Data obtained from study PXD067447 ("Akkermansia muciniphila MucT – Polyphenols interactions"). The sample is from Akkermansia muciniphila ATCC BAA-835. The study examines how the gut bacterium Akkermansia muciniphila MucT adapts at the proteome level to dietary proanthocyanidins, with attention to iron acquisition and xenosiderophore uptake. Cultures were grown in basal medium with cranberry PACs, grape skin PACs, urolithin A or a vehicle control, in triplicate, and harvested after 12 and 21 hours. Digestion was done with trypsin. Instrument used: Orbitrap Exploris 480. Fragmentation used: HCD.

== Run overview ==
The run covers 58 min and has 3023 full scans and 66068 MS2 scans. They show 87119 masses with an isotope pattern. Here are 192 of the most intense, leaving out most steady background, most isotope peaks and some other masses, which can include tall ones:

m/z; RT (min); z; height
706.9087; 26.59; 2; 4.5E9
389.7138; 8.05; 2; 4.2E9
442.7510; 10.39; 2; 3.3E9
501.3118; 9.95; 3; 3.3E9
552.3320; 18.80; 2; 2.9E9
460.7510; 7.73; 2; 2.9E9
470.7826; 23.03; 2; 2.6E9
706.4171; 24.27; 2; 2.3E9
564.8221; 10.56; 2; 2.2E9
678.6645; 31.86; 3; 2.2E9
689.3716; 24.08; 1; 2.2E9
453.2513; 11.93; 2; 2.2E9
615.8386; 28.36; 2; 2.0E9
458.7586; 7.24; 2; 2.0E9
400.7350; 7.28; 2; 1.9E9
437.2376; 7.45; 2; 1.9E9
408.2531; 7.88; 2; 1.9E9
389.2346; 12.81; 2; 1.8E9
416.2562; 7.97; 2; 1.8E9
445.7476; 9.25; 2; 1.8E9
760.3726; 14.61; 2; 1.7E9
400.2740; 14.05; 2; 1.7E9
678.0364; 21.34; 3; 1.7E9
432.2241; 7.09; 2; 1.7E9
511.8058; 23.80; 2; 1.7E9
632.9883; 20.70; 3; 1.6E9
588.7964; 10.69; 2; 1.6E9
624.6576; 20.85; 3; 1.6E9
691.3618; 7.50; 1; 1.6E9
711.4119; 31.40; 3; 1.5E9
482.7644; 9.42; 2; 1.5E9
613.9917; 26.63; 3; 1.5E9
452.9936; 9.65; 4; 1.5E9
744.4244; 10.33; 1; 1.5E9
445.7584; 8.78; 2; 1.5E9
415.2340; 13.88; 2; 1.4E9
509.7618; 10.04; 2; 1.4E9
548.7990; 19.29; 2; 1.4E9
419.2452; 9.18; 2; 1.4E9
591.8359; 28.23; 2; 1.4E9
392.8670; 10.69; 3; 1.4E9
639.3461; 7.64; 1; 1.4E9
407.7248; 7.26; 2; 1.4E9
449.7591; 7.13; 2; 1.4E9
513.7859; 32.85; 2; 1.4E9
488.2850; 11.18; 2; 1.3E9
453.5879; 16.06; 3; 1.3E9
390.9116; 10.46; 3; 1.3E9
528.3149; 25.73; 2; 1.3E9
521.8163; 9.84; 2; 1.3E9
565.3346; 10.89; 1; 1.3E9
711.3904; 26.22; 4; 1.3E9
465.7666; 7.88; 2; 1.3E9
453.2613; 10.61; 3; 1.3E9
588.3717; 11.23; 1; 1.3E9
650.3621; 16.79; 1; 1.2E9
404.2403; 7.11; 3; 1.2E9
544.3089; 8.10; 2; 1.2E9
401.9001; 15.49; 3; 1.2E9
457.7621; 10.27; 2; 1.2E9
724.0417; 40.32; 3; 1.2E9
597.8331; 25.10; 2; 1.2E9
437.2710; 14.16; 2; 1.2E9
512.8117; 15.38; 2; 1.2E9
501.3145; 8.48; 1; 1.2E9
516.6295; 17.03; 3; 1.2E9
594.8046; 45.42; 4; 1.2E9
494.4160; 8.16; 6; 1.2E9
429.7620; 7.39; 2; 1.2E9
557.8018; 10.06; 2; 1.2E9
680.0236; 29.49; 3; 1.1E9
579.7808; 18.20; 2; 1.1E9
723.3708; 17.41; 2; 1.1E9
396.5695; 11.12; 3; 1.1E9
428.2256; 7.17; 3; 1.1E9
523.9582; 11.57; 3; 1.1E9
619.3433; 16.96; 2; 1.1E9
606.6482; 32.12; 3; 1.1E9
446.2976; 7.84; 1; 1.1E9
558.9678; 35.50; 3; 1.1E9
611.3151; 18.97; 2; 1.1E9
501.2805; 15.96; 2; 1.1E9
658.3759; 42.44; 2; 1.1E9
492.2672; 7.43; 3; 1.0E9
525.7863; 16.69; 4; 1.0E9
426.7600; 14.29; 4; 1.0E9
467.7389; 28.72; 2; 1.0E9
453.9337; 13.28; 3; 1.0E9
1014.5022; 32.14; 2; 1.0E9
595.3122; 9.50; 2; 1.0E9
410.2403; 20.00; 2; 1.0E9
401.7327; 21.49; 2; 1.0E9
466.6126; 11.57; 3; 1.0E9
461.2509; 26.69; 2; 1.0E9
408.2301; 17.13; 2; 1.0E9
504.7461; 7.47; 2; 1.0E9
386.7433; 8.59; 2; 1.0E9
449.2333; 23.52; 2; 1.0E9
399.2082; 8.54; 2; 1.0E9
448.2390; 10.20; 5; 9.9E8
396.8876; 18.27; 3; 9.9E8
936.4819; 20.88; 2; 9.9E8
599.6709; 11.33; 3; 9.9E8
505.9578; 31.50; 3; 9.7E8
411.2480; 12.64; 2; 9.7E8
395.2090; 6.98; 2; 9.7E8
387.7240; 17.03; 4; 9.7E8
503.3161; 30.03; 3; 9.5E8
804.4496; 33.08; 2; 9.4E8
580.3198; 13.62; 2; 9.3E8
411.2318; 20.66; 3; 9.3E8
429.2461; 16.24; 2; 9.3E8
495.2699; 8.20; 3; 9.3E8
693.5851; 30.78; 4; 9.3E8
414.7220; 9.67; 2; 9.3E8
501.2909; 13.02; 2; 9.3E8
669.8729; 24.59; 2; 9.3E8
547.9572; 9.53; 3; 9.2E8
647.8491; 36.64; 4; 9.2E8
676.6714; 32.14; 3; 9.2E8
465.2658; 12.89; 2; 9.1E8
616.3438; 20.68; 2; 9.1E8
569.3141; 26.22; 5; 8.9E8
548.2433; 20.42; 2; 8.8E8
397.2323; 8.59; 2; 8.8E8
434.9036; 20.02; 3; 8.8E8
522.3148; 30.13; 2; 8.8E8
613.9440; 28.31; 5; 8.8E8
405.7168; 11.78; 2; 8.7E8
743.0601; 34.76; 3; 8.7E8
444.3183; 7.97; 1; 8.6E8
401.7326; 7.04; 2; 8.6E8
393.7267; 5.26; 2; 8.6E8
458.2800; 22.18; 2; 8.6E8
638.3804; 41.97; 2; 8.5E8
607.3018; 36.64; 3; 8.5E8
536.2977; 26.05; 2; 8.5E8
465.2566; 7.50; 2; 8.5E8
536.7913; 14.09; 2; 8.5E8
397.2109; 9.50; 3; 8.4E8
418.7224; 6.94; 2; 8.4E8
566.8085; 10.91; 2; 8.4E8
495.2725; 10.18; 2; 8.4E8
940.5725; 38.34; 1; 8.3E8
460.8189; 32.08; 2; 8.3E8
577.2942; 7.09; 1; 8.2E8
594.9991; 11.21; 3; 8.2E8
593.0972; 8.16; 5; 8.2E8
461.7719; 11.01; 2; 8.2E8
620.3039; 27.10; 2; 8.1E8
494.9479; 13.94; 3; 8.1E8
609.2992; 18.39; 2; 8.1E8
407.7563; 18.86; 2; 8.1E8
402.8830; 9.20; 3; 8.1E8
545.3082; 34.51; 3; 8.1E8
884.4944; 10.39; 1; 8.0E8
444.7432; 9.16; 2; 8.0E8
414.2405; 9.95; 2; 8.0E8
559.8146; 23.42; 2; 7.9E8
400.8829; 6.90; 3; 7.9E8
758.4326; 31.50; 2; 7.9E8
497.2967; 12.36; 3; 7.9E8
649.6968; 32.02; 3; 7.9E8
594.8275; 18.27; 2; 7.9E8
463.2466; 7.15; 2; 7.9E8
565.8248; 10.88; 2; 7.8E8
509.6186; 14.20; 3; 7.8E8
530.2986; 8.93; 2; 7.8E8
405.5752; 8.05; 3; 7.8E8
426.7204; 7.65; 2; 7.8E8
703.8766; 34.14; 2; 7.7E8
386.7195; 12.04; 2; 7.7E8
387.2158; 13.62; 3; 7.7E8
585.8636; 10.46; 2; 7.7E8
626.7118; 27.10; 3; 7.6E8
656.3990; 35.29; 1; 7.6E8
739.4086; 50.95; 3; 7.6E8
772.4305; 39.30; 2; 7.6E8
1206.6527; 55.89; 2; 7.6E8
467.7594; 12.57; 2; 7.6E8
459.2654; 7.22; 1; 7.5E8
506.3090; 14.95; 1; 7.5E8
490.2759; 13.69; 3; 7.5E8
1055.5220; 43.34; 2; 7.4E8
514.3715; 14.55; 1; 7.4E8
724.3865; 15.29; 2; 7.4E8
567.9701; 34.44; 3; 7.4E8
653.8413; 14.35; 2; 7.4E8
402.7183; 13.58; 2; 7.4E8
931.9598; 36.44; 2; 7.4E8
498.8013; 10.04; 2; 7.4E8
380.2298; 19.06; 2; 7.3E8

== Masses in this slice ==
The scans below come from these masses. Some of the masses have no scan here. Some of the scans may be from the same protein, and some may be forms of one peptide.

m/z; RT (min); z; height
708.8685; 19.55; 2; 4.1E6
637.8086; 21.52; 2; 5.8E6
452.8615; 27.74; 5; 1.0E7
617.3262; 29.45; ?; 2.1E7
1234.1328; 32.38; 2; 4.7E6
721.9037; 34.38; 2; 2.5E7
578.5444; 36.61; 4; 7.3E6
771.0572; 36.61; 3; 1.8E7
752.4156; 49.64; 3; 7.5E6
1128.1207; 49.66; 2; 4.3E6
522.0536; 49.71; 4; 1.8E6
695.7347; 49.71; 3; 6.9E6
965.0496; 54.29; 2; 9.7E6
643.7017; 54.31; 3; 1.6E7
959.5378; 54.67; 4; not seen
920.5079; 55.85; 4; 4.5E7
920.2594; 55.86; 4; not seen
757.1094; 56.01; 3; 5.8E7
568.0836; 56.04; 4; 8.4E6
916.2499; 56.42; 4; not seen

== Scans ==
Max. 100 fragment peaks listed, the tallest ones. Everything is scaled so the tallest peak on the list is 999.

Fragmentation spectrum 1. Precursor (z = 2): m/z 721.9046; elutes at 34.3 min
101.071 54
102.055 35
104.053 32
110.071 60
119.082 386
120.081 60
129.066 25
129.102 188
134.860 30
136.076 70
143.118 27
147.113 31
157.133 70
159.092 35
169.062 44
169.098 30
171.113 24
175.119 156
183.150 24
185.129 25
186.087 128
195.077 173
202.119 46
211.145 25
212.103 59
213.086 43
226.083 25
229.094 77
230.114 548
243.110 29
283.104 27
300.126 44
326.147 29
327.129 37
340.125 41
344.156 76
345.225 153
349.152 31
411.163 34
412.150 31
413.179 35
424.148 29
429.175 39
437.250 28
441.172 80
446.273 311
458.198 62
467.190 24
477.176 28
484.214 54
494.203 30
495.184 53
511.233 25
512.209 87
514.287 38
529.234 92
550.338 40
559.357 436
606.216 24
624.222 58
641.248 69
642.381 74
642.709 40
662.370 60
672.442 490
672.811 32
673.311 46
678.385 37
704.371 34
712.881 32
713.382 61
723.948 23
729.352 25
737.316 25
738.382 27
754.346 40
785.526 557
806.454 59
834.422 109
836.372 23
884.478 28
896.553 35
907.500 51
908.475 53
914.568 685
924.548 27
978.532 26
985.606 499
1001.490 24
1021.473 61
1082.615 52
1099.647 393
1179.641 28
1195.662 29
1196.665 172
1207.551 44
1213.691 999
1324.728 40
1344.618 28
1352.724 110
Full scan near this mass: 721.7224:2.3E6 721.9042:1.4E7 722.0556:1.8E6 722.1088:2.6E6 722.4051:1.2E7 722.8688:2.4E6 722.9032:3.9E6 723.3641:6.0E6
Fragment ions: y1 +R (175.12) | y3 +GL (345.23) | y4 +T (446.27) | y5 +L (559.36) | y6 +L (672.44) | y7 +L (785.53) | y8 +E (914.57) | y9 +A (985.61) | y10 +N (1099.65) | y11 +N (1213.69) | b2 +TQ (230.11) | b3 +N (344.16) | b4 +N (458.20) | b5 +A (529.23) | y8-H2O (896.55) | y10-NH3 (1082.62) | y11-NH3 (1196.67) | y12-NH3 (1324.73) | y12-H2O^2 (662.37) | b2-H2O (212.10) | b2-NH3 (213.09) | b3-H2O (326.15) | b3-NH3 (327.13) | b4-NH3 (441.17) | b5-NH3 (512.21) | b6-NH3 (641.25) | a2 (202.12) | p-NH3^2 (713.38) | int GL-CO (143.12) | int GL (171.11) | int NA (186.09) | int NN (229.09) | int QN (243.11) | int NNAE (429.18) | immonium Q (101.07) | immonium E (102.06)
Best hit: TQNNAELLLTGLR (prob. 0.99)
From: Transcription termination factor Rho (rho, B2UR37)

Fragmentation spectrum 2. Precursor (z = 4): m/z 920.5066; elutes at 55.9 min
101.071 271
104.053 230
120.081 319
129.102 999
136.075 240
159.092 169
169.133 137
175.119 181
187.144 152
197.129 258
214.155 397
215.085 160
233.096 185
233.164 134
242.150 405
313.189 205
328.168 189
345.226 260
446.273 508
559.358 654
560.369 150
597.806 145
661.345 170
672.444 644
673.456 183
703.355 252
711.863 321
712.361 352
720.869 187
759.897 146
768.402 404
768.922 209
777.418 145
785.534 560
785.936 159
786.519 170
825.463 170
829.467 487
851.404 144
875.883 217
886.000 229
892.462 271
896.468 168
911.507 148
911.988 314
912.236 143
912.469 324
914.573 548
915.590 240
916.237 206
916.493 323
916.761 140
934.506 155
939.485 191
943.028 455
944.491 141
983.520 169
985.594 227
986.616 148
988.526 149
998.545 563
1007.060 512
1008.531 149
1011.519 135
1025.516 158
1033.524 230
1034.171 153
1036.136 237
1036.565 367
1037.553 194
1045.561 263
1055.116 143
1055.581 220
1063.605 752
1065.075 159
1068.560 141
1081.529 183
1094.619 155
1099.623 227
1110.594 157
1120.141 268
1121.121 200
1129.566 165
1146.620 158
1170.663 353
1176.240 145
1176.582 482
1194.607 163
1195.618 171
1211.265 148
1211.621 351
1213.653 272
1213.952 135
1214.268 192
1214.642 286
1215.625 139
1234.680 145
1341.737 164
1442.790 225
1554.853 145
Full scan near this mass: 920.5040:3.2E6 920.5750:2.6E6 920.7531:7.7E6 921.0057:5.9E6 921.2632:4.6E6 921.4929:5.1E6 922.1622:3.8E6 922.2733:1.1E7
Relative to scan 1, the neutral mass is about 2236.20 Da heavier. The peaks in common include scan 1's y1, y3, y4, y5, y6, y7, y8 and y9.
Fragment ions: y1 +R (175.12) | y3 +GL (345.23) | y4 +T (446.27) | y5 +L (559.36) | y6 +L (672.44) | y7 +L (785.53) | y8 +E (914.57) | y9 +A (985.59) | y12 +QNN (1341.74) | y13 +T (1442.79) | y14^2 +K (785.94) | y15^2 +S (829.47) | y16^2 +I (886.00) | y17^2 +N (943.03) | y18^2 +Q (1007.06) | y19^2 +L (1063.61) | y20^2 +L (1120.14) | y21^2 +T (1170.66) | y22^2 +Q (1234.68) | y28^3 (1036.57) | y31^3 +AMK (1146.62) | b2 +QL (242.15) | b3 +A (313.19) | b8 (912.47) | b11 +EGL (1211.62) | b13^2 +QT (720.87) | b14^2 +L (777.42) | y17-NH3^2 (934.51) | y18-NH3^2 (998.55) | b10-NH3 (1081.53) | b11-NH3 (1194.61) | b11-NH3^2 (597.81) | b12-H2O^2 (661.35) | b13-H2O^2 (711.86) | b13-NH3^2 (712.36) | b14-H2O^2 (768.40) | b20-NH3^2 (1110.59) | a1 (101.07) | a2 (214.16) | p-NH3^4 (916.24) | immonium M (104.05) | immonium W (159.09) | p-NH3^4 13C (916.49) | b11-NH3 13C (1195.62)
Best hit: QLAMKPGWEGLQTLLQNISKTQNNAELLLTGLR (prob. 0.99)
From: Transcription termination factor Rho (rho, B2UR37)

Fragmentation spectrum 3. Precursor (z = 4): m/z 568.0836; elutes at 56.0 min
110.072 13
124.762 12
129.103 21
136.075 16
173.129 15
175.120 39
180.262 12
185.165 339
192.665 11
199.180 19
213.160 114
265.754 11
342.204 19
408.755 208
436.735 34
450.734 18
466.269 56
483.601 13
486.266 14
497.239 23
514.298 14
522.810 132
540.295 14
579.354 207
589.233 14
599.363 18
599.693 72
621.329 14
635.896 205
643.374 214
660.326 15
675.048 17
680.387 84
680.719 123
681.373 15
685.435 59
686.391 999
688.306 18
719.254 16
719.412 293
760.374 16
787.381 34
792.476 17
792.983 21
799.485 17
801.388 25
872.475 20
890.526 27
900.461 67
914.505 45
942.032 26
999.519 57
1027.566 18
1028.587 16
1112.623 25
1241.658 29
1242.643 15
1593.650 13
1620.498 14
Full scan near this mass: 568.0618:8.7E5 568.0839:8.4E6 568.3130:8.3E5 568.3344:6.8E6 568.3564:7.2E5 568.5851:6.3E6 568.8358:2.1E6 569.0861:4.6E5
Fragment ions: y1 +R (175.12) | y7^2 (408.76) | y8^2 +D (466.27) | y9^2 +L (522.81) | y10^2 +L (579.35) | y11^2 +I (635.90) | y12^2 +V (685.44) | y14^2 +DV (792.48) | y16^3 +GR (599.69) | y17^3 +M (643.37) | y18^3 +E (686.39) | y19^3 +V (719.41) | b2 +LV (213.16) | b3 +E (342.20) | b7 (801.39) | b8 +V (900.46) | b8^2 (450.73) | b9 +V (999.52) | b10 +I (1112.62) | y5-NH3 (599.36) | y7-NH3 (799.49) | y8-NH3 (914.51) | y9-NH3^2 (514.30) | y16-NH3^2 (890.53) | a2 (185.17) | y14^2 13C (792.98)
Best hit: LVEMGRDVVILLDSLTRLAR (prob. 0.99)
From: Transcription termination factor Rho (rho, B2UR37)

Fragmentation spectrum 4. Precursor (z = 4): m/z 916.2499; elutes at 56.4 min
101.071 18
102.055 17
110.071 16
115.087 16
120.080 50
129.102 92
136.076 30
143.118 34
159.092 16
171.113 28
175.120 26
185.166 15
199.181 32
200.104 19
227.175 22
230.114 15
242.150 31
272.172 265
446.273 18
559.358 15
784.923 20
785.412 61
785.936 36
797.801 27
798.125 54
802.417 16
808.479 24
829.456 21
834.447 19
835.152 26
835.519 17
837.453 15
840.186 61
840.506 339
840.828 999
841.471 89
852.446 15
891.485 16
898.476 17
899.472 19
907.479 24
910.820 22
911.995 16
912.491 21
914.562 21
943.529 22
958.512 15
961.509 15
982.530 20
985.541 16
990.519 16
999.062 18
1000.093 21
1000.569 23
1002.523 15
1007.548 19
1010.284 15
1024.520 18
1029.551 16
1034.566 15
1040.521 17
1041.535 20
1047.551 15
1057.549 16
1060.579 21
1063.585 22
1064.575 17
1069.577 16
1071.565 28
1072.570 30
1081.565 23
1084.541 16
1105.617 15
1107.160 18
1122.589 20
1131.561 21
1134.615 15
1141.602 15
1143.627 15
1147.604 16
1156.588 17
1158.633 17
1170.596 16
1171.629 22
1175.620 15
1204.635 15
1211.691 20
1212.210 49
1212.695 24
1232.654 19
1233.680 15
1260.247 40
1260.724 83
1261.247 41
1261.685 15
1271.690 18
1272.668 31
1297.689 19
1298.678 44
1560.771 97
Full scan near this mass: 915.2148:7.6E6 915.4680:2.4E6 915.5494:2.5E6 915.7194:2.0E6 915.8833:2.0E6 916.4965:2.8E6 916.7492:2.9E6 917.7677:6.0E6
Against scan 2, this peptide measures about 17.03 Da lighter. Shared peaks include that scan's y1, y4, y5, y8, y14^2, y15^2 and y19^2.
Fragment ions: y1 +R (175.12) | y4 +TGL (446.27) | y5 +L (559.36) | y8 +ELL (914.56) | y14^2 (785.94) | y15^2 +S (829.46) | y19^2 (1063.59) | p-NH3^4 (912.00) | immonium Q (101.07) | immonium E (102.06) | immonium W (159.09)
Best hit: [-17.0265]-QLAMKPGWEGLQTLLQNISKTQNNAELLLTGLR (prob. 0.60)
From: Transcription termination factor Rho (rho, B2UR37), if the peptide is right

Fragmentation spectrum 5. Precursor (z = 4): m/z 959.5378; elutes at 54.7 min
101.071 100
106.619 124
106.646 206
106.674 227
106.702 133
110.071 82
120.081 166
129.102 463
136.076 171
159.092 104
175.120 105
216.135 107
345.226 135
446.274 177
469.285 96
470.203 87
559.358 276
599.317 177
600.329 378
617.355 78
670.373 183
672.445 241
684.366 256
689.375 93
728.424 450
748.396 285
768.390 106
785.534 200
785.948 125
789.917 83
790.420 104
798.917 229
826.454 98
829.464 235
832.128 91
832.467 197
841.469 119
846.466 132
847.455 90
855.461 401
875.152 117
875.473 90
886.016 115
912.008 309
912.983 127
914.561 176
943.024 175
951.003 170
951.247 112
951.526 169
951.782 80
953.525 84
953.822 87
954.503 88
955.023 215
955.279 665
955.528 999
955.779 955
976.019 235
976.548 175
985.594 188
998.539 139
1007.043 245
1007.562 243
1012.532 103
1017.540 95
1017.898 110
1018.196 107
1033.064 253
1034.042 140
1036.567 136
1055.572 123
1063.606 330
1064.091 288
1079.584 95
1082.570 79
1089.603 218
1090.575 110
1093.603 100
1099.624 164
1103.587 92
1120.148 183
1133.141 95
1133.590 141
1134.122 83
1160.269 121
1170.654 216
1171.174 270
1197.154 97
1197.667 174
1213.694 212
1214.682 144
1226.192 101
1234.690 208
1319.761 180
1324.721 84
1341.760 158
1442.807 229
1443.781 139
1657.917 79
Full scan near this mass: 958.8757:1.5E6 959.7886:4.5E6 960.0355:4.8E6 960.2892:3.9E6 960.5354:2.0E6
Compared with scan 2, this peptide measures about 156.12 Da heavier. The peaks in common include scan 2's y16^2, y17^2, y18^2, y19^2, y20^2, y21^2, y22^2 and y28^3. Moved by the same mass, divided by the ion's charge: scan 2's b13^2 to 798.92 (b14^2 here), b14^2 to 855.46 (b15^2 here).
Fragment ions: y1 +R (175.12) | y3 +GL (345.23) | y4 +T (446.27) | y5 +L (559.36) | y6 +L (672.45) | y7 +L (785.53) | y8 +E (914.56) | y9 +A (985.59) | y11 +NN (1213.69) | y12 +Q (1341.76) | y13 +T (1442.81) | y14^2 +K (785.95) | y15 +S (1657.92) | y15^2 (829.46) | y16^2 +I (886.02) | y17^2 +N (943.02) | y18^2 +Q (1007.04) | y19^2 +L (1063.61) | y20^2 +L (1120.15) | y21^2 +T (1170.65) | y22^2 +Q (1234.69) | y24^2 +GL (1319.76) | y28^3 (1036.57) | b4 (469.29) | b5 +M (600.33) | b6 +K (728.42) | b10^2 (599.32) | b12^2 +GL (684.37) | b13^2 +Q (748.40) | b14^2 +T (798.92) | b15^2 +L (855.46) | b16^2 +L (912.01) | b17^2 +Q (976.02) | b18^2 +N (1033.06) | b19^2 +I (1089.60) | b21^2 +SK (1197.15) | b22^3 +T (832.13) | b27^3 (1017.54) | y12-NH3 (1324.72) | y18-NH3^2 (998.54) | y22-NH3^2 (1226.19) | b14-H2O^2 (789.92) | b14-NH3^2 (790.42) | b15-H2O^2 (846.47) | p-H2O^4 (955.02) | p-NH3^4 (955.28) | int SK (216.14) | int PGWE (470.20) | immonium Q (101.07) | immonium W (159.09) | b22^3 13C (832.47) | p-NH3^4 13C (955.53) | p-NH3^4 13C2 (955.78)
Best hit: RQLAMKPGWEGLQTLLQNISKTQNNAELLLTGLR (prob. 0.99)
From: Transcription termination factor Rho (rho, B2UR37)

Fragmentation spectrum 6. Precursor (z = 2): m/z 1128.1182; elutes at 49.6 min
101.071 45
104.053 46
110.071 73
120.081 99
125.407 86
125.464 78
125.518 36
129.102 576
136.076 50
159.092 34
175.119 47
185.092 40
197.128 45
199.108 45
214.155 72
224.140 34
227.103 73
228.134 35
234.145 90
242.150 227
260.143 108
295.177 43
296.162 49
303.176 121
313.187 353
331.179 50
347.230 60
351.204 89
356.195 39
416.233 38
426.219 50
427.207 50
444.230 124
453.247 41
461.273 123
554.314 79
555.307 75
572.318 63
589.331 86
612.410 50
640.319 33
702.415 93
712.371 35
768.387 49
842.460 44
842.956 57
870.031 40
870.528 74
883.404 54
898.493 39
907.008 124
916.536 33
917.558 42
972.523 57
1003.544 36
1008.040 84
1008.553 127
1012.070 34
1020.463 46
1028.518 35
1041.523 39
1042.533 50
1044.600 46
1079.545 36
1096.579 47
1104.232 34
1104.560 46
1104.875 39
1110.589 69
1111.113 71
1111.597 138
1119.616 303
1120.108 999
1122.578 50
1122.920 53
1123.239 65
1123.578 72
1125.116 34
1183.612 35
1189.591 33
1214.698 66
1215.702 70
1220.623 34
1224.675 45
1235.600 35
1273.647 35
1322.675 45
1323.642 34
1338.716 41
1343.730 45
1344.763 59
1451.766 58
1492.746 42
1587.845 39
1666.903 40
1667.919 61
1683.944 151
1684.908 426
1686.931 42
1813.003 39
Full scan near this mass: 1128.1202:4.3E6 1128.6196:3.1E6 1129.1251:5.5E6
Fragment ions: y2 +SK (234.15) | y3 +I (347.23) | y4 +N (461.27) | y5 +Q (589.33) | y6 +L (702.42) | y8 +TL (916.54) | y9 +Q (1044.60) | y11 +GL (1214.70) | y12 +E (1343.73) | y15^2 +PGW (842.46) | b2 +QL (242.15) | b3 +A (313.19) | b4 +M (444.23) | b5 +K (572.32) | b9 (1041.52) | b15 (1666.90) | y1-H2O (129.10) | b2-H2O (224.14) | b3-H2O (295.18) | b3-NH3 (296.16) | b4-H2O (426.22) | b4-NH3 (427.21) | b5-H2O (554.31) | b12-NH3 (1322.68) | a1 (101.07) | a2 (214.16) | a4 (416.23) | p-NH3^2 (1119.62) | int AMK (331.18) | int LQN (356.20) | immonium M (104.05) | immonium W (159.09) | y15^2 13C (842.96) | b9 13C (1042.53) | y11 13C (1215.70) | b15 13C (1667.92)
Best hit: QLAMKPGWEGLQTLLQNISK (prob. 0.99)
From: Transcription termination factor Rho (rho, B2UR37)

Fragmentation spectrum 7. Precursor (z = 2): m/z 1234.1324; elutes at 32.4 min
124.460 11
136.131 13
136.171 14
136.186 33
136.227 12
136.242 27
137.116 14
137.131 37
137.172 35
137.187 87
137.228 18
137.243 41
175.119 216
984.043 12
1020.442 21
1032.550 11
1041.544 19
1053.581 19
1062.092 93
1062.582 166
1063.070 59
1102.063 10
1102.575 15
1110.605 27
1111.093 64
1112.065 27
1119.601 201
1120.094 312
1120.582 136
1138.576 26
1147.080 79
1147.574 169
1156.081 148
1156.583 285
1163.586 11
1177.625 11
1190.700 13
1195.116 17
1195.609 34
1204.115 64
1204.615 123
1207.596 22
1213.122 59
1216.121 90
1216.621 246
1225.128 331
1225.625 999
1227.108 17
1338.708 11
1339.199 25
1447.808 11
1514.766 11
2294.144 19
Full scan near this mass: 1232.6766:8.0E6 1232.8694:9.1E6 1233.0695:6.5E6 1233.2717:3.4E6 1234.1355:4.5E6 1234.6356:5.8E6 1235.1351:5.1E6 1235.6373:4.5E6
Fragment ions: y1 +R (175.12) | y9 (1190.70) | y11 +QE (1447.81) | y15^2 (984.04) | y16^2 +R (1062.09) | y17^2 +D (1119.60) | b8 (1020.44) | b18^2 (1147.08) | y16-NH3^2 (1053.58) | y17-H2O^2 (1110.61) | y17-NH3^2 (1111.09) | b18-NH3^2 (1138.58) | p-H2O^2 (1225.13) | p-NH3^2 (1225.63) | y17^2 13C (1120.09) | b18^2 13C (1147.57)
Best hit: NDDRLYNEQEFVKIMQLRR (prob. 0.90)
From: Transcription termination factor Rho (rho, B2UR37)

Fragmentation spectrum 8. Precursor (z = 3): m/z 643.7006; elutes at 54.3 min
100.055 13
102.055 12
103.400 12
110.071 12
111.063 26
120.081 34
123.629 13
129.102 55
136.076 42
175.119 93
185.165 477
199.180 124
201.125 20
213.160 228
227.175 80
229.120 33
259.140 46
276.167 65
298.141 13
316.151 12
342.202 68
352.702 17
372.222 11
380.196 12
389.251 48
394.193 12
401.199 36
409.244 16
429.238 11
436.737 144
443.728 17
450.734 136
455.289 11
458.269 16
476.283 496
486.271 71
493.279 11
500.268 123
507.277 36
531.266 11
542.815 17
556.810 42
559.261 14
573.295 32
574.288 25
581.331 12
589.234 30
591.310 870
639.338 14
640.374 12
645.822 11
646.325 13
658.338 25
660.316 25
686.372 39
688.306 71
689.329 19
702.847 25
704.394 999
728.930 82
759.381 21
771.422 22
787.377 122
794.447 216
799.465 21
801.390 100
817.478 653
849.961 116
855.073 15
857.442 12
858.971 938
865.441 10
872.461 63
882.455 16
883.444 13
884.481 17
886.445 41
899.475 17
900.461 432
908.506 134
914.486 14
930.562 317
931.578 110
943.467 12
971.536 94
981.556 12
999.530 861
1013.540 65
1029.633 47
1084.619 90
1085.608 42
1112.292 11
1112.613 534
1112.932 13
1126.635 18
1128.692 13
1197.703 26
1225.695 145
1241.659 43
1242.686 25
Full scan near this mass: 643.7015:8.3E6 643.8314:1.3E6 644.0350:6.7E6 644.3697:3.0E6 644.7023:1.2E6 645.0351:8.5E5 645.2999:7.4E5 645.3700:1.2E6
Against scan 3, the neutral mass is about 340.23 Da lighter. Shared peaks include scan 3's b2, b3, b7, b8, b8^2, b9, b10 and y1. Moved by the same mass, divided by the ion's charge: that scan's y9^2 to 352.70 (y6^2 here), y10^2 to 409.24 (y7^2 here).
Fragment ions: y1 +R (175.12) | y2 +T (276.17) | y3 +L (389.25) | y4 +S (476.28) | y5 +D (591.31) | y6 +L (704.39) | y6^2 (352.70) | y7 +L (817.48) | y7^2 (409.24) | y8 +I (930.56) | y9 +V (1029.63) | y10 +V (1128.69) | y13^2 +GRD (728.93) | y14^2 +M (794.45) | y15^2 +E (858.97) | y16^2 +V (908.51) | b2 +LV (213.16) | b3 +E (342.20) | b6 +MGR (686.37) | b7 +D (801.39) | b7^2 (401.20) | b8 +V (900.46) | b8^2 (450.73) | b9 +V (999.53) | b9^2 (500.27) | b10 +I (1112.61) | b10^2 (556.81) | b11 +L (1225.70) | y2-NH3 (259.14) | y3-NH3 (372.22) | y4-H2O (458.27) | y5-H2O (573.30) | y5-NH3 (574.29) | y7-H2O (799.47) | y15-H2O^2 (849.96) | b8-H2O (882.46) | a2 (185.17) | a8 (872.46) | a9 (971.54) | a10 (1084.62) | a11 (1197.70) | int IL-CO (199.18) | int SL (201.13) | int IL (227.18) | int VE (229.12) | int LDS-H2O (298.14) | int LDS (316.15) | int LLDS (429.24) | int ILLD (455.29) | immonium E (102.06)
Best hit: LVEMGRDVVILLDSLTR (prob. 0.99)
From: Transcription termination factor Rho (rho, B2UR37)

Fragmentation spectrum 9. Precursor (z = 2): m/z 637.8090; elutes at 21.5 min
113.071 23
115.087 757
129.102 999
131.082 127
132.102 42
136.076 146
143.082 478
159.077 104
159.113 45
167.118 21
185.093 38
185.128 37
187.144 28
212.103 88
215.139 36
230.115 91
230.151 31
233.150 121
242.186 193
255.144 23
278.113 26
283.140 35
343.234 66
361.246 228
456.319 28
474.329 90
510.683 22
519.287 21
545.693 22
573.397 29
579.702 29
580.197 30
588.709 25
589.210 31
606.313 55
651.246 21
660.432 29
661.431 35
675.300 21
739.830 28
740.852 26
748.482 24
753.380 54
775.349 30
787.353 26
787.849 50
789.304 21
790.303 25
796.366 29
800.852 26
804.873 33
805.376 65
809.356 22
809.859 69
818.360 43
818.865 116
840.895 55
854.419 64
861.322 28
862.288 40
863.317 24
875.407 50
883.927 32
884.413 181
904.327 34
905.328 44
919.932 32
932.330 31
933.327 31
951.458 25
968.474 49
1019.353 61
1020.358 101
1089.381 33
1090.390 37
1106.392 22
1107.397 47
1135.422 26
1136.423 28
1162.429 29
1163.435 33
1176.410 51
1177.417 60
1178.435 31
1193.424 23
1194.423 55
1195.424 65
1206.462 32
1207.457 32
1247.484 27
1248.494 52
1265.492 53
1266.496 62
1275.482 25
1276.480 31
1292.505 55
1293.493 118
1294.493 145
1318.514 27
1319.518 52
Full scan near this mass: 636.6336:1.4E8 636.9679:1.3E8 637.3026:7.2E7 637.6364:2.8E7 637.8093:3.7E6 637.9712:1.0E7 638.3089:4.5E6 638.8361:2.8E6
Fragment ions: -
Best hit: no peptide assigned
Several fragments fit a peptide of similar m/z: AASAEDRDDDDSSVIKTI, 3+, precursor 636.63. Ions: y1 (132.10) | b2 (143.08) | b3 (230.12) | y2 (233.15) | y3 (361.25) | y4 (474.33) | y5 (573.40) | y6 (660.43)

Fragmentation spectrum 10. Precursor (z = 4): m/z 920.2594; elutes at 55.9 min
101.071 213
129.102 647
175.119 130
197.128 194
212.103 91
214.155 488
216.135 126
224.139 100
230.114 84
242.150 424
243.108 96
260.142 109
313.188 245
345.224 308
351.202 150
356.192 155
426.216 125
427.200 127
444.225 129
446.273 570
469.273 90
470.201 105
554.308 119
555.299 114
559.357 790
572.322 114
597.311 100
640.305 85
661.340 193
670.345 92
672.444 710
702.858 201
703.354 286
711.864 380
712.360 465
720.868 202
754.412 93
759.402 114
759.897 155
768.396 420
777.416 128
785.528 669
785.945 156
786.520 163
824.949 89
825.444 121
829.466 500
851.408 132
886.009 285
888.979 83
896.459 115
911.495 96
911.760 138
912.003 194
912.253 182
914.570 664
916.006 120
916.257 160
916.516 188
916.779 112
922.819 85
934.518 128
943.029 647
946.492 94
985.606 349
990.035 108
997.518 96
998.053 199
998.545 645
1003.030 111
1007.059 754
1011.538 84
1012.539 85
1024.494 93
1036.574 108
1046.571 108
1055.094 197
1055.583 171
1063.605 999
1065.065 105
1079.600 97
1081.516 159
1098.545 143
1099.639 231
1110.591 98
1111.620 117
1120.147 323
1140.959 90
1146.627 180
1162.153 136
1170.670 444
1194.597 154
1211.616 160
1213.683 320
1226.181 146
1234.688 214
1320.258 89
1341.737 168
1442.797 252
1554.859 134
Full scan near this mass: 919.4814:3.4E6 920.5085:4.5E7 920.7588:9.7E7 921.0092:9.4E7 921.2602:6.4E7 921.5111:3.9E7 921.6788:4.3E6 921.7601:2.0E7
Relative to scan 2, this peptide measures about 0.99 Da lighter. The peaks in common include scan 2's y16^2, y17^2, y18^2, y19^2, y20^2, y21^2, y22^2 and y28^3.
Fragment ions: y1 +R (175.12) | y3 +GL (345.22) | y4 +T (446.27) | y5 +L (559.36) | y6 +L (672.44) | y7 +L (785.53) | y8 +E (914.57) | y9 +A (985.61) | y10 +N (1099.64) | y11 +N (1213.68) | y12 +Q (1341.74) | y13 +T (1442.80) | y14^2 +K (785.95) | y15^2 +S (829.47) | y16^2 +I (886.01) | y17^2 +N (943.03) | y18^2 +Q (1007.06) | y19^2 +L (1063.61) | y20^2 +L (1120.15) | y21^2 +T (1170.67) | y22^2 +Q (1234.69) | y28^3 (1036.57) | y17-NH3^2 (934.52) | y18-H2O^2 (998.05) | y18-NH3^2 (998.55) | y19-NH3^2 (1055.09) | y20-NH3^2 (1111.62) | y21-NH3^2 (1162.15) | y22-NH3^2 (1226.18) | a2 (197.13) | int QT-H2O (212.10) | int LQ-CO (214.16) | int SK (216.14) | int QT (230.11) | int LQ (242.15) | int QN (243.11) | int LQN (356.19) | int AM[+15.9949]KP (444.23) | int PGWE (470.20) | immonium Q (101.07)
Best hit: [-17.0265]-QLAM[+15.9949]KPGWEGLQTLLQNISKTQNNAELLLTGLR (prob. 0.50) / [-17.0265]-QLAMKP[+15.9949]GWEGLQTLLQNISKTQNNAELLLTGLR (prob. 0.25) / [-17.0265]-QLAMKPGW[+15.9949]EGLQTLLQNISKTQNNAELLLTGLR (prob. 0.10)
The doubt is over which residue is modified.
From: Transcription termination factor Rho (rho, B2UR37)

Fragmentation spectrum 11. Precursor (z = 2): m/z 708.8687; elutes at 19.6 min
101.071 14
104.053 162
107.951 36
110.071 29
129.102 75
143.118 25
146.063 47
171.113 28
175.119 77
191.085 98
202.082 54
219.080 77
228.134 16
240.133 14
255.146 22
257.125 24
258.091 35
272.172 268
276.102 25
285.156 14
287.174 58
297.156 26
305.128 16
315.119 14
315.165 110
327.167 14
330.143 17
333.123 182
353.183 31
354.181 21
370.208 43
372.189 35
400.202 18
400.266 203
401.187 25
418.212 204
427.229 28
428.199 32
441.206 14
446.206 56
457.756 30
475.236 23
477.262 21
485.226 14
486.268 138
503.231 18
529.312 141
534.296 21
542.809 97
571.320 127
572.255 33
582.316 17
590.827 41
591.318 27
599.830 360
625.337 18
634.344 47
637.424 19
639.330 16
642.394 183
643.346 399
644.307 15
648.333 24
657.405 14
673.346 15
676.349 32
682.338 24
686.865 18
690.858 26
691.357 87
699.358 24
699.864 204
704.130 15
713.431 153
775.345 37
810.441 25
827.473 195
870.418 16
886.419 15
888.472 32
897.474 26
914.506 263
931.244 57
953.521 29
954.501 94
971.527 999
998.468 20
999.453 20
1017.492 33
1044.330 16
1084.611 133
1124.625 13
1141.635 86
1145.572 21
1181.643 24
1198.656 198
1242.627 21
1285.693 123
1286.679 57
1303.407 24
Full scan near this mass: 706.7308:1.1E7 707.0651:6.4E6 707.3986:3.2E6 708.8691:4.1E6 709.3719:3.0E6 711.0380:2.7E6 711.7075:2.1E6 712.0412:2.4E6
Fragment ions: y1 +R (175.12) | y2 +P (272.17) | y3 +K (400.27) | y4 +E (529.31) | y5 +L (642.39) | y6 +A (713.43) | y7 +N (827.47) | y8 +S (914.51) | y8^2 (457.76) | y9 +G (971.53) | y9^2 (486.27) | y10 +L (1084.61) | y10^2 (542.81) | y11 +G (1141.64) | y11^2 (571.32) | y12 +G (1198.66) | y12^2 (599.83) | y13 +S (1285.69) | y13^2 (643.35) | b2 +MS (219.08) | b3 +G (276.10) | b4 +G (333.12) | b5 +L (446.21) | b6 +G (503.23) | b9 +SNA (775.35) | b12 +LEK (1145.57) | y2-NH3 (255.15) | y7-NH3 (810.44) | y8-NH3 (897.47) | y9-H2O (953.52) | y9-NH3 (954.50) | y9-H2O^2 (477.26) | y10-NH3^2 (534.30) | y12-H2O^2 (590.83) | y12-NH3^2 (591.32) | y13-H2O^2 (634.34) | b3-H2O (258.09) | b5-H2O (428.20) | b7-H2O (572.26) | b10-H2O (870.42) | b11-H2O (999.45) | a2 (191.09) | a4 (305.13) | a5 (418.21) | a6 (475.24) | p-H2O^2 (699.86) | int GL-CO (143.12) | int GL (171.11) | int SN (202.08) | int GGL (228.13) | int GGLG (285.16) | int SGGL (315.17) | int GSNA (330.14) | int LGSN (372.19) | immonium M (104.05)
Best hit: MSGGLGSNALEKPR (prob. 0.99)
From: Transcription termination factor Rho (rho, B2UR37)

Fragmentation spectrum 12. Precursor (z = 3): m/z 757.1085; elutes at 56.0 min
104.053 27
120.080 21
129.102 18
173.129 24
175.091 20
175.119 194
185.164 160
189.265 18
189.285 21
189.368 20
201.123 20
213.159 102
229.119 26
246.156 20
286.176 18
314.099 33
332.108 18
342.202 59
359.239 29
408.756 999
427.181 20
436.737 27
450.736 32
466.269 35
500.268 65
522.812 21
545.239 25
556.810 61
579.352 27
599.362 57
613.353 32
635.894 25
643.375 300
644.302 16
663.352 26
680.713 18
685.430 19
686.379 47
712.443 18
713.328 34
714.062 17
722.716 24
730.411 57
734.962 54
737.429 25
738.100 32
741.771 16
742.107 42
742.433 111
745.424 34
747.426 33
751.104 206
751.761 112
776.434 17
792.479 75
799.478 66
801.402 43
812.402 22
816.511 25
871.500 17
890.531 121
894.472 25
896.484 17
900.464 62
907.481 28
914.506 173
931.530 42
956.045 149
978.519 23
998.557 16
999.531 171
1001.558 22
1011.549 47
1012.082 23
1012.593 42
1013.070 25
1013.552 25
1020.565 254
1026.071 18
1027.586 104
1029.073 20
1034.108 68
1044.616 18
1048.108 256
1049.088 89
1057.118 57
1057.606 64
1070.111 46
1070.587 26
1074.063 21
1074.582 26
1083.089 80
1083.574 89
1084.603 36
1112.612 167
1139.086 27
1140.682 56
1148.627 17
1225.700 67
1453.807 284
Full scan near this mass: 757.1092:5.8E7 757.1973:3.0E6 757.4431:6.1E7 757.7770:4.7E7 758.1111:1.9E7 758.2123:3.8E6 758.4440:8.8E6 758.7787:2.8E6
The same neutral mass as scan 3, at another charge and at about the same time. Recurring here: that scan's y7^2, y8^2, y9^2, y10^2, y11^2, y12^2, y14^2 and y17^3.
Fragment ions: y1 +R (175.12) | y2 +A (246.16) | y3 +L (359.24) | y7 (816.51) | y7^2 (408.76) | y8 +D (931.53) | y8^2 (466.27) | y9 +L (1044.62) | y9^2 (522.81) | y10^2 +L (579.35) | y11^2 +I (635.89) | y12^2 +V (685.43) | y13^2 +V (734.96) | y14^2 +D (792.48) | y17^3 +MGR (643.38) | y18^2 +E (1029.07) | b2 +LV (213.16) | b3 +E (342.20) | b7 (801.40) | b8 +V (900.46) | b8^2 (450.74) | b9 +V (999.53) | b9^2 (500.27) | b10 +I (1112.61) | b10^2 (556.81) | b11 +L (1225.70) | b11^2 (613.35) | b13 +LD (1453.81) | b17^2 (956.05) | b18^2 +L (1012.59) | b19^2 +A (1048.11) | y5-NH3 (599.36) | y6-NH3 (712.44) | y7-NH3 (799.48) | y8-NH3 (914.51) | y9-NH3 (1027.59) | y10-NH3 (1140.68) | y16-NH3^2 (890.53) | y18-NH3^2 (1020.57) | y19-NH3^2 (1070.11) | a2 (185.16) | p-H2O^3 (751.10) | int SL-CO (173.13) | int SL (201.12) | int VE (229.12) | immonium M (104.05)
Best hit: LVEMGRDVVILLDSLTRLAR (prob. 0.99)
From: Transcription termination factor Rho (rho, B2UR37)
Apparently also in the isolation window: MAEAAAVSVVLDESLQPFMEKIDGVFASLPDKDKK, 5+, precursor 756.59. Ions: b6 (545.24) | y6 (730.41) | y9 (1001.56) | y10 (1148.63)

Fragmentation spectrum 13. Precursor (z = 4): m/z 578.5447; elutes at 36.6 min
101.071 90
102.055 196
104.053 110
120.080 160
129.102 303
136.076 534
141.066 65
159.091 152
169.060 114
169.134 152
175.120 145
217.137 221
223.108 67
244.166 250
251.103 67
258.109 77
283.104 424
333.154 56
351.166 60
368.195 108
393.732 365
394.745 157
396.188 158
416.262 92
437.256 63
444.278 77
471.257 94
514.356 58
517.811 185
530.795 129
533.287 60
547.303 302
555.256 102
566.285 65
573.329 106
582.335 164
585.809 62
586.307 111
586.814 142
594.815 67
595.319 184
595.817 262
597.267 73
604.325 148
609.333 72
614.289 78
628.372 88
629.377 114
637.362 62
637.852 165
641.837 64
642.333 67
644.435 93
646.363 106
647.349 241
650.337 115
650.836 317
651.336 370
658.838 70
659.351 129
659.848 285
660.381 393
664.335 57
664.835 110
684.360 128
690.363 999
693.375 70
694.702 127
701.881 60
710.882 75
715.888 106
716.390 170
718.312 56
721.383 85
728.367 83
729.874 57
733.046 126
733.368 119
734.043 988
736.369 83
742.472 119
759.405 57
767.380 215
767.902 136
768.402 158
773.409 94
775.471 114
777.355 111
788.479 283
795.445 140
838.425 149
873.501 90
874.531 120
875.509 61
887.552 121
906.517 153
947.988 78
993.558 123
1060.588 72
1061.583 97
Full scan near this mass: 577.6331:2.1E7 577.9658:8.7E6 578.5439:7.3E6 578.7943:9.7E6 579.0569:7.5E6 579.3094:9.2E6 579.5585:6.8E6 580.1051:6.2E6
Fragment ions: y1 +R (175.12) | y3 +QL (416.26) | y4 +M (547.30) | y5 +I (660.38) | y6 +K (788.48) | y6^2 (394.75) | y7 +V (887.55) | y7^2 (444.28) | y8^2 +F (517.81) | y9^2 +E (582.34) | y10^2 +Q (646.36) | y11^2 +E (710.88) | y12^2 +N (767.90) | y14^3 +LY (604.33) | y16^3 +DR (694.70) | y17^3 +D (733.05) | b4^2 (251.10) | b5 +L (614.29) | b6 +Y (777.36) | y9-H2O^2 (573.33) | y10-H2O^2 (637.36) | y10-NH3^2 (637.85) | y11-H2O^2 (701.88) | y12-NH3^2 (759.41) | b5-NH3 (597.27) | immonium Q (101.07) | immonium E (102.06) | immonium M (104.05) | immonium F (120.08) | immonium Y (136.08) | y12^2 13C (768.40)
Best hit: NDDRLYNEQEFVKIMQLR (prob. 0.99)
From: Transcription termination factor Rho (rho, B2UR37)

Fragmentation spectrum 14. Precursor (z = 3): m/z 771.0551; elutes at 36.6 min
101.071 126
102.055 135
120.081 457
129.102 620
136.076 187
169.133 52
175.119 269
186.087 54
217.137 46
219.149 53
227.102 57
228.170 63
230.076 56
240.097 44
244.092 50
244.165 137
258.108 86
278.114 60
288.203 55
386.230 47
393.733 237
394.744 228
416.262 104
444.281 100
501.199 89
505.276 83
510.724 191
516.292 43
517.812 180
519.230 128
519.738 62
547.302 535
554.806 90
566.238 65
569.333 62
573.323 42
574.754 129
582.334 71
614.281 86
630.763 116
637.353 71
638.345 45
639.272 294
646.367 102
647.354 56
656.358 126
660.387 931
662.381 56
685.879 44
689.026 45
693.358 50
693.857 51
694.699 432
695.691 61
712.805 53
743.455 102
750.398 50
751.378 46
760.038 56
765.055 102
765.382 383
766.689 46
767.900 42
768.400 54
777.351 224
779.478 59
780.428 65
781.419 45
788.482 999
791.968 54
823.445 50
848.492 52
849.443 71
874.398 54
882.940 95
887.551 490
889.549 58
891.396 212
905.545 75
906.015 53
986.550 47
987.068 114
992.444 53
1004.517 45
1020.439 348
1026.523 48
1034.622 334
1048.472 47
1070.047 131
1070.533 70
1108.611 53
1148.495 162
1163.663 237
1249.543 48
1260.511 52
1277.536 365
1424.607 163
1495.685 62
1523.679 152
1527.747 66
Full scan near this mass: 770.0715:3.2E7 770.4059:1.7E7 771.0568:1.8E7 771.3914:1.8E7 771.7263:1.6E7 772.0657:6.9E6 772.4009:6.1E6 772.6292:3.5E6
Same neutral mass as scan 13, at another charge and at about the same time. The peaks in common include that scan's y6^2, y7, y7^2, y8^2, y9^2, y10^2, y12^2 and y16^3.
Fragment ions: y1 +R (175.12) | y2 +L (288.20) | y3 +Q (416.26) | y4 +M (547.30) | y5 +I (660.39) | y6 +K (788.48) | y6^2 (394.74) | y7 +V (887.55) | y7^2 (444.28) | y8 +F (1034.62) | y8^2 (517.81) | y9 +E (1163.66) | y9^2 (582.33) | y10^2 +Q (646.37) | y12^2 +NE (767.90) | y13^2 +Y (849.44) | y15^3 +RL (656.36) | y16^3 +D (694.70) | b2 +ND (230.08) | b4 +DR (501.20) | b6 +LY (777.35) | b7 +N (891.40) | b8 +E (1020.44) | b8^2 (510.72) | b9 +Q (1148.50) | b9^2 (574.75) | b10 +E (1277.54) | b10^2 (639.27) | b11 +F (1424.61) | b11^2 (712.81) | b12 +V (1523.68) | b14^2 +KI (882.94) | y6-NH3^2 (386.23) | y9-H2O^2 (573.32) | y10-H2O^2 (637.35) | b9-NH3^2 (566.24) | b10-NH3 (1260.51) | b10-NH3^2 (630.76) | a8 (992.44) | a10 (1249.54) | a12 (1495.69) | p-H2O^3 (765.06) | p-NH3^3 (765.38) | int VK (228.17) | int EQ-H2O (240.10) | int NE (244.09) | int EQ (258.11) | int YN (278.11) | immonium Q (101.07) | immonium E (102.06) | immonium F (120.08) | immonium Y (136.08) | y12^2 13C (768.40)
Best hit: NDDRLYNEQEFVKIMQLR (prob. 0.99)
From: Transcription termination factor Rho (rho, B2UR37)

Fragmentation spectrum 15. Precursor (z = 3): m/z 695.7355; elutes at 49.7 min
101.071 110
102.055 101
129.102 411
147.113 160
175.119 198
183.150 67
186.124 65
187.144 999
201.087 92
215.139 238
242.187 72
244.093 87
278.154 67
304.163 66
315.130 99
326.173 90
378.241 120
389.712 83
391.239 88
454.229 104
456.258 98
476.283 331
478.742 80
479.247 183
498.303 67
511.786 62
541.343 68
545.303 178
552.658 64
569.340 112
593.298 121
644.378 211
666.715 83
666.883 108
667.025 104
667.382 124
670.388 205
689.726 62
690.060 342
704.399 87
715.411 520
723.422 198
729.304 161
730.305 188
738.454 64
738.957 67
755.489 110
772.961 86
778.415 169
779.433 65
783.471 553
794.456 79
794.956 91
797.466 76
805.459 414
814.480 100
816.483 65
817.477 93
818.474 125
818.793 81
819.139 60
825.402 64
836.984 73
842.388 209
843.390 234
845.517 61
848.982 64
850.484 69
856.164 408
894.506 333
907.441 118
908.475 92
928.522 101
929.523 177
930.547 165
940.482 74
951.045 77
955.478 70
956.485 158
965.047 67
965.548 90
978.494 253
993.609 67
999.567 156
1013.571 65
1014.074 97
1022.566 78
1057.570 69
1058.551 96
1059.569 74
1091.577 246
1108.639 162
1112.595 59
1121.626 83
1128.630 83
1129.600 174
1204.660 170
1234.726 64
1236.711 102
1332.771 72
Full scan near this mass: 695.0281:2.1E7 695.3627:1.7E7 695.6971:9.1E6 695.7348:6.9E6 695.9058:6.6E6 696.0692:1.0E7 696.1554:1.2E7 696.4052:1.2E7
Compared with scan 8, the neutral mass is about 156.10 Da heavier. The peaks in common include scan 8's y1, y4, y6, y7, y8 and y14^2. Shifted by that mass, divided by the ion's charge: scan 8's b3 to 498.30 (b4 here), b7^2 to 479.25 (b8^2 here).
Fragment ions: y1 +R (175.12) | y4 +SLT (476.28) | y6 +LD (704.40) | y7 +L (817.48) | y8 +I (930.55) | y14^2 (794.46) | y17^2 +LVE (965.05) | b4 (498.30) | b8^2 (479.25) | b14^2 (805.46) | b15^2 +S (848.98) | y3-H2O^2 (186.12) | b8-NH3 (940.48) | p-H2O^3 (689.73) | p-NH3^3 (690.06) | immonium E (102.06) | y14^2 13C (794.96) | y17^2 13C (965.55)
Best hit: RLVEMGRDVVILLDSLTR (prob. 0.99)
From: Transcription termination factor Rho (rho, B2UR37)
Apparently also in the isolation window: TILGREIPLDQVLKILAEGKSDLMK, 4+, precursor 695.91. Ions: y1 (147.11) | b2 (215.14) | y2 (278.15) | y3 (391.24) | b5 (541.34) | y5 (593.30) | b6 (670.39) | y7 (778.42) | b7 (783.47) | y9 (978.49) | b9 (993.61) | y10 (1091.58) | b10 (1108.64) | y11 (1204.66)

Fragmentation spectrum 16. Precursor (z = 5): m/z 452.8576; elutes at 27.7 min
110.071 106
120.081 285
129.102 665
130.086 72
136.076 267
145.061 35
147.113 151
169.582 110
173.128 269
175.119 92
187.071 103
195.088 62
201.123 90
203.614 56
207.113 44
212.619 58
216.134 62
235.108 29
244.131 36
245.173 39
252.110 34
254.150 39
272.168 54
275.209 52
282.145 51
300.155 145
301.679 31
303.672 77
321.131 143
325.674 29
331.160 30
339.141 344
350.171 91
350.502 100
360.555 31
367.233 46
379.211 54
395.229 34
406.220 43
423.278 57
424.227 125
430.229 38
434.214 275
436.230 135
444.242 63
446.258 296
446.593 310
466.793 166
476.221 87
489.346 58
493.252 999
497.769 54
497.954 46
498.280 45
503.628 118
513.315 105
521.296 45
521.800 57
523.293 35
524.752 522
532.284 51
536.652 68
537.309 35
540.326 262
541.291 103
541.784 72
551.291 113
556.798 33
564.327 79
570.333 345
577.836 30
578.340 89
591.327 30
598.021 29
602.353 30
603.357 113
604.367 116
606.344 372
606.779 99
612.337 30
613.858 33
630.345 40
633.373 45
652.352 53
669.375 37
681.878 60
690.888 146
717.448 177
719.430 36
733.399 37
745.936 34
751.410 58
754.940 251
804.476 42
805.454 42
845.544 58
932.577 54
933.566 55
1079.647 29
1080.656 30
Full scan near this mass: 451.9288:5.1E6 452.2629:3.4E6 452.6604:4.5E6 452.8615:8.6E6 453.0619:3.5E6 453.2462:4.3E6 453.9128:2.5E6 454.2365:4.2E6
Fragment ions: -
Best hit: not identified

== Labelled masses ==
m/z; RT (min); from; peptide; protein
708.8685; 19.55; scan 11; MSGGLGSNALEKPR; rho
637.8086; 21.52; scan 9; not assigned; -
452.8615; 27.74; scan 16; not assigned; -
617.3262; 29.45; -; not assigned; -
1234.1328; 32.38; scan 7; NDDRLYNEQEFVKIMQLRR; rho
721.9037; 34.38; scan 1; TQNNAELLLTGLR; rho
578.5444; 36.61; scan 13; NDDRLYNEQEFVKIMQLR; rho
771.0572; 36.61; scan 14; NDDRLYNEQEFVKIMQLR; rho
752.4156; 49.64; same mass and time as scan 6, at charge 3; QLAMKPGWEGLQTLLQNISK; rho
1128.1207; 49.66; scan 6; QLAMKPGWEGLQTLLQNISK; rho
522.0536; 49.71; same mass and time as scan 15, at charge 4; RLVEMGRDVVILLDSLTR; rho
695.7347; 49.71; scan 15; RLVEMGRDVVILLDSLTR; rho
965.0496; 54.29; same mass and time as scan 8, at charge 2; LVEMGRDVVILLDSLTR; rho
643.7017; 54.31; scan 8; LVEMGRDVVILLDSLTR; rho
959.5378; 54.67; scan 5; RQLAMKPGWEGLQTLLQNISKTQNNAELLLTGLR; rho
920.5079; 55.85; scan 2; QLAMKPGWEGLQTLLQNISKTQNNAELLLTGLR; rho
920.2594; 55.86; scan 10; [-17.0265]-QLAM[+15.9949]KPGWEGLQTLLQNISKTQNNAELLLTGLR (site uncertain); rho
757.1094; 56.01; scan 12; LVEMGRDVVILLDSLTRLAR; rho
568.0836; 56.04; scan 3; LVEMGRDVVILLDSLTRLAR; rho
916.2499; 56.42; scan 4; [-17.0265]-QLAMKPGWEGLQTLLQNISKTQNNAELLLTGLR (uncertain); rho, if the peptide is right

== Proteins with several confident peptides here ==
- Scans 1, 2, 3, 5, 6, 7, 8, 10, 11, 12, 13, 14 and 15: 10 peptides of Transcription termination factor Rho (rho, B2UR37). These scans cover residues 309-329, 341-354 and 423-474 of its 474 residues. Scan 4 may belong here too.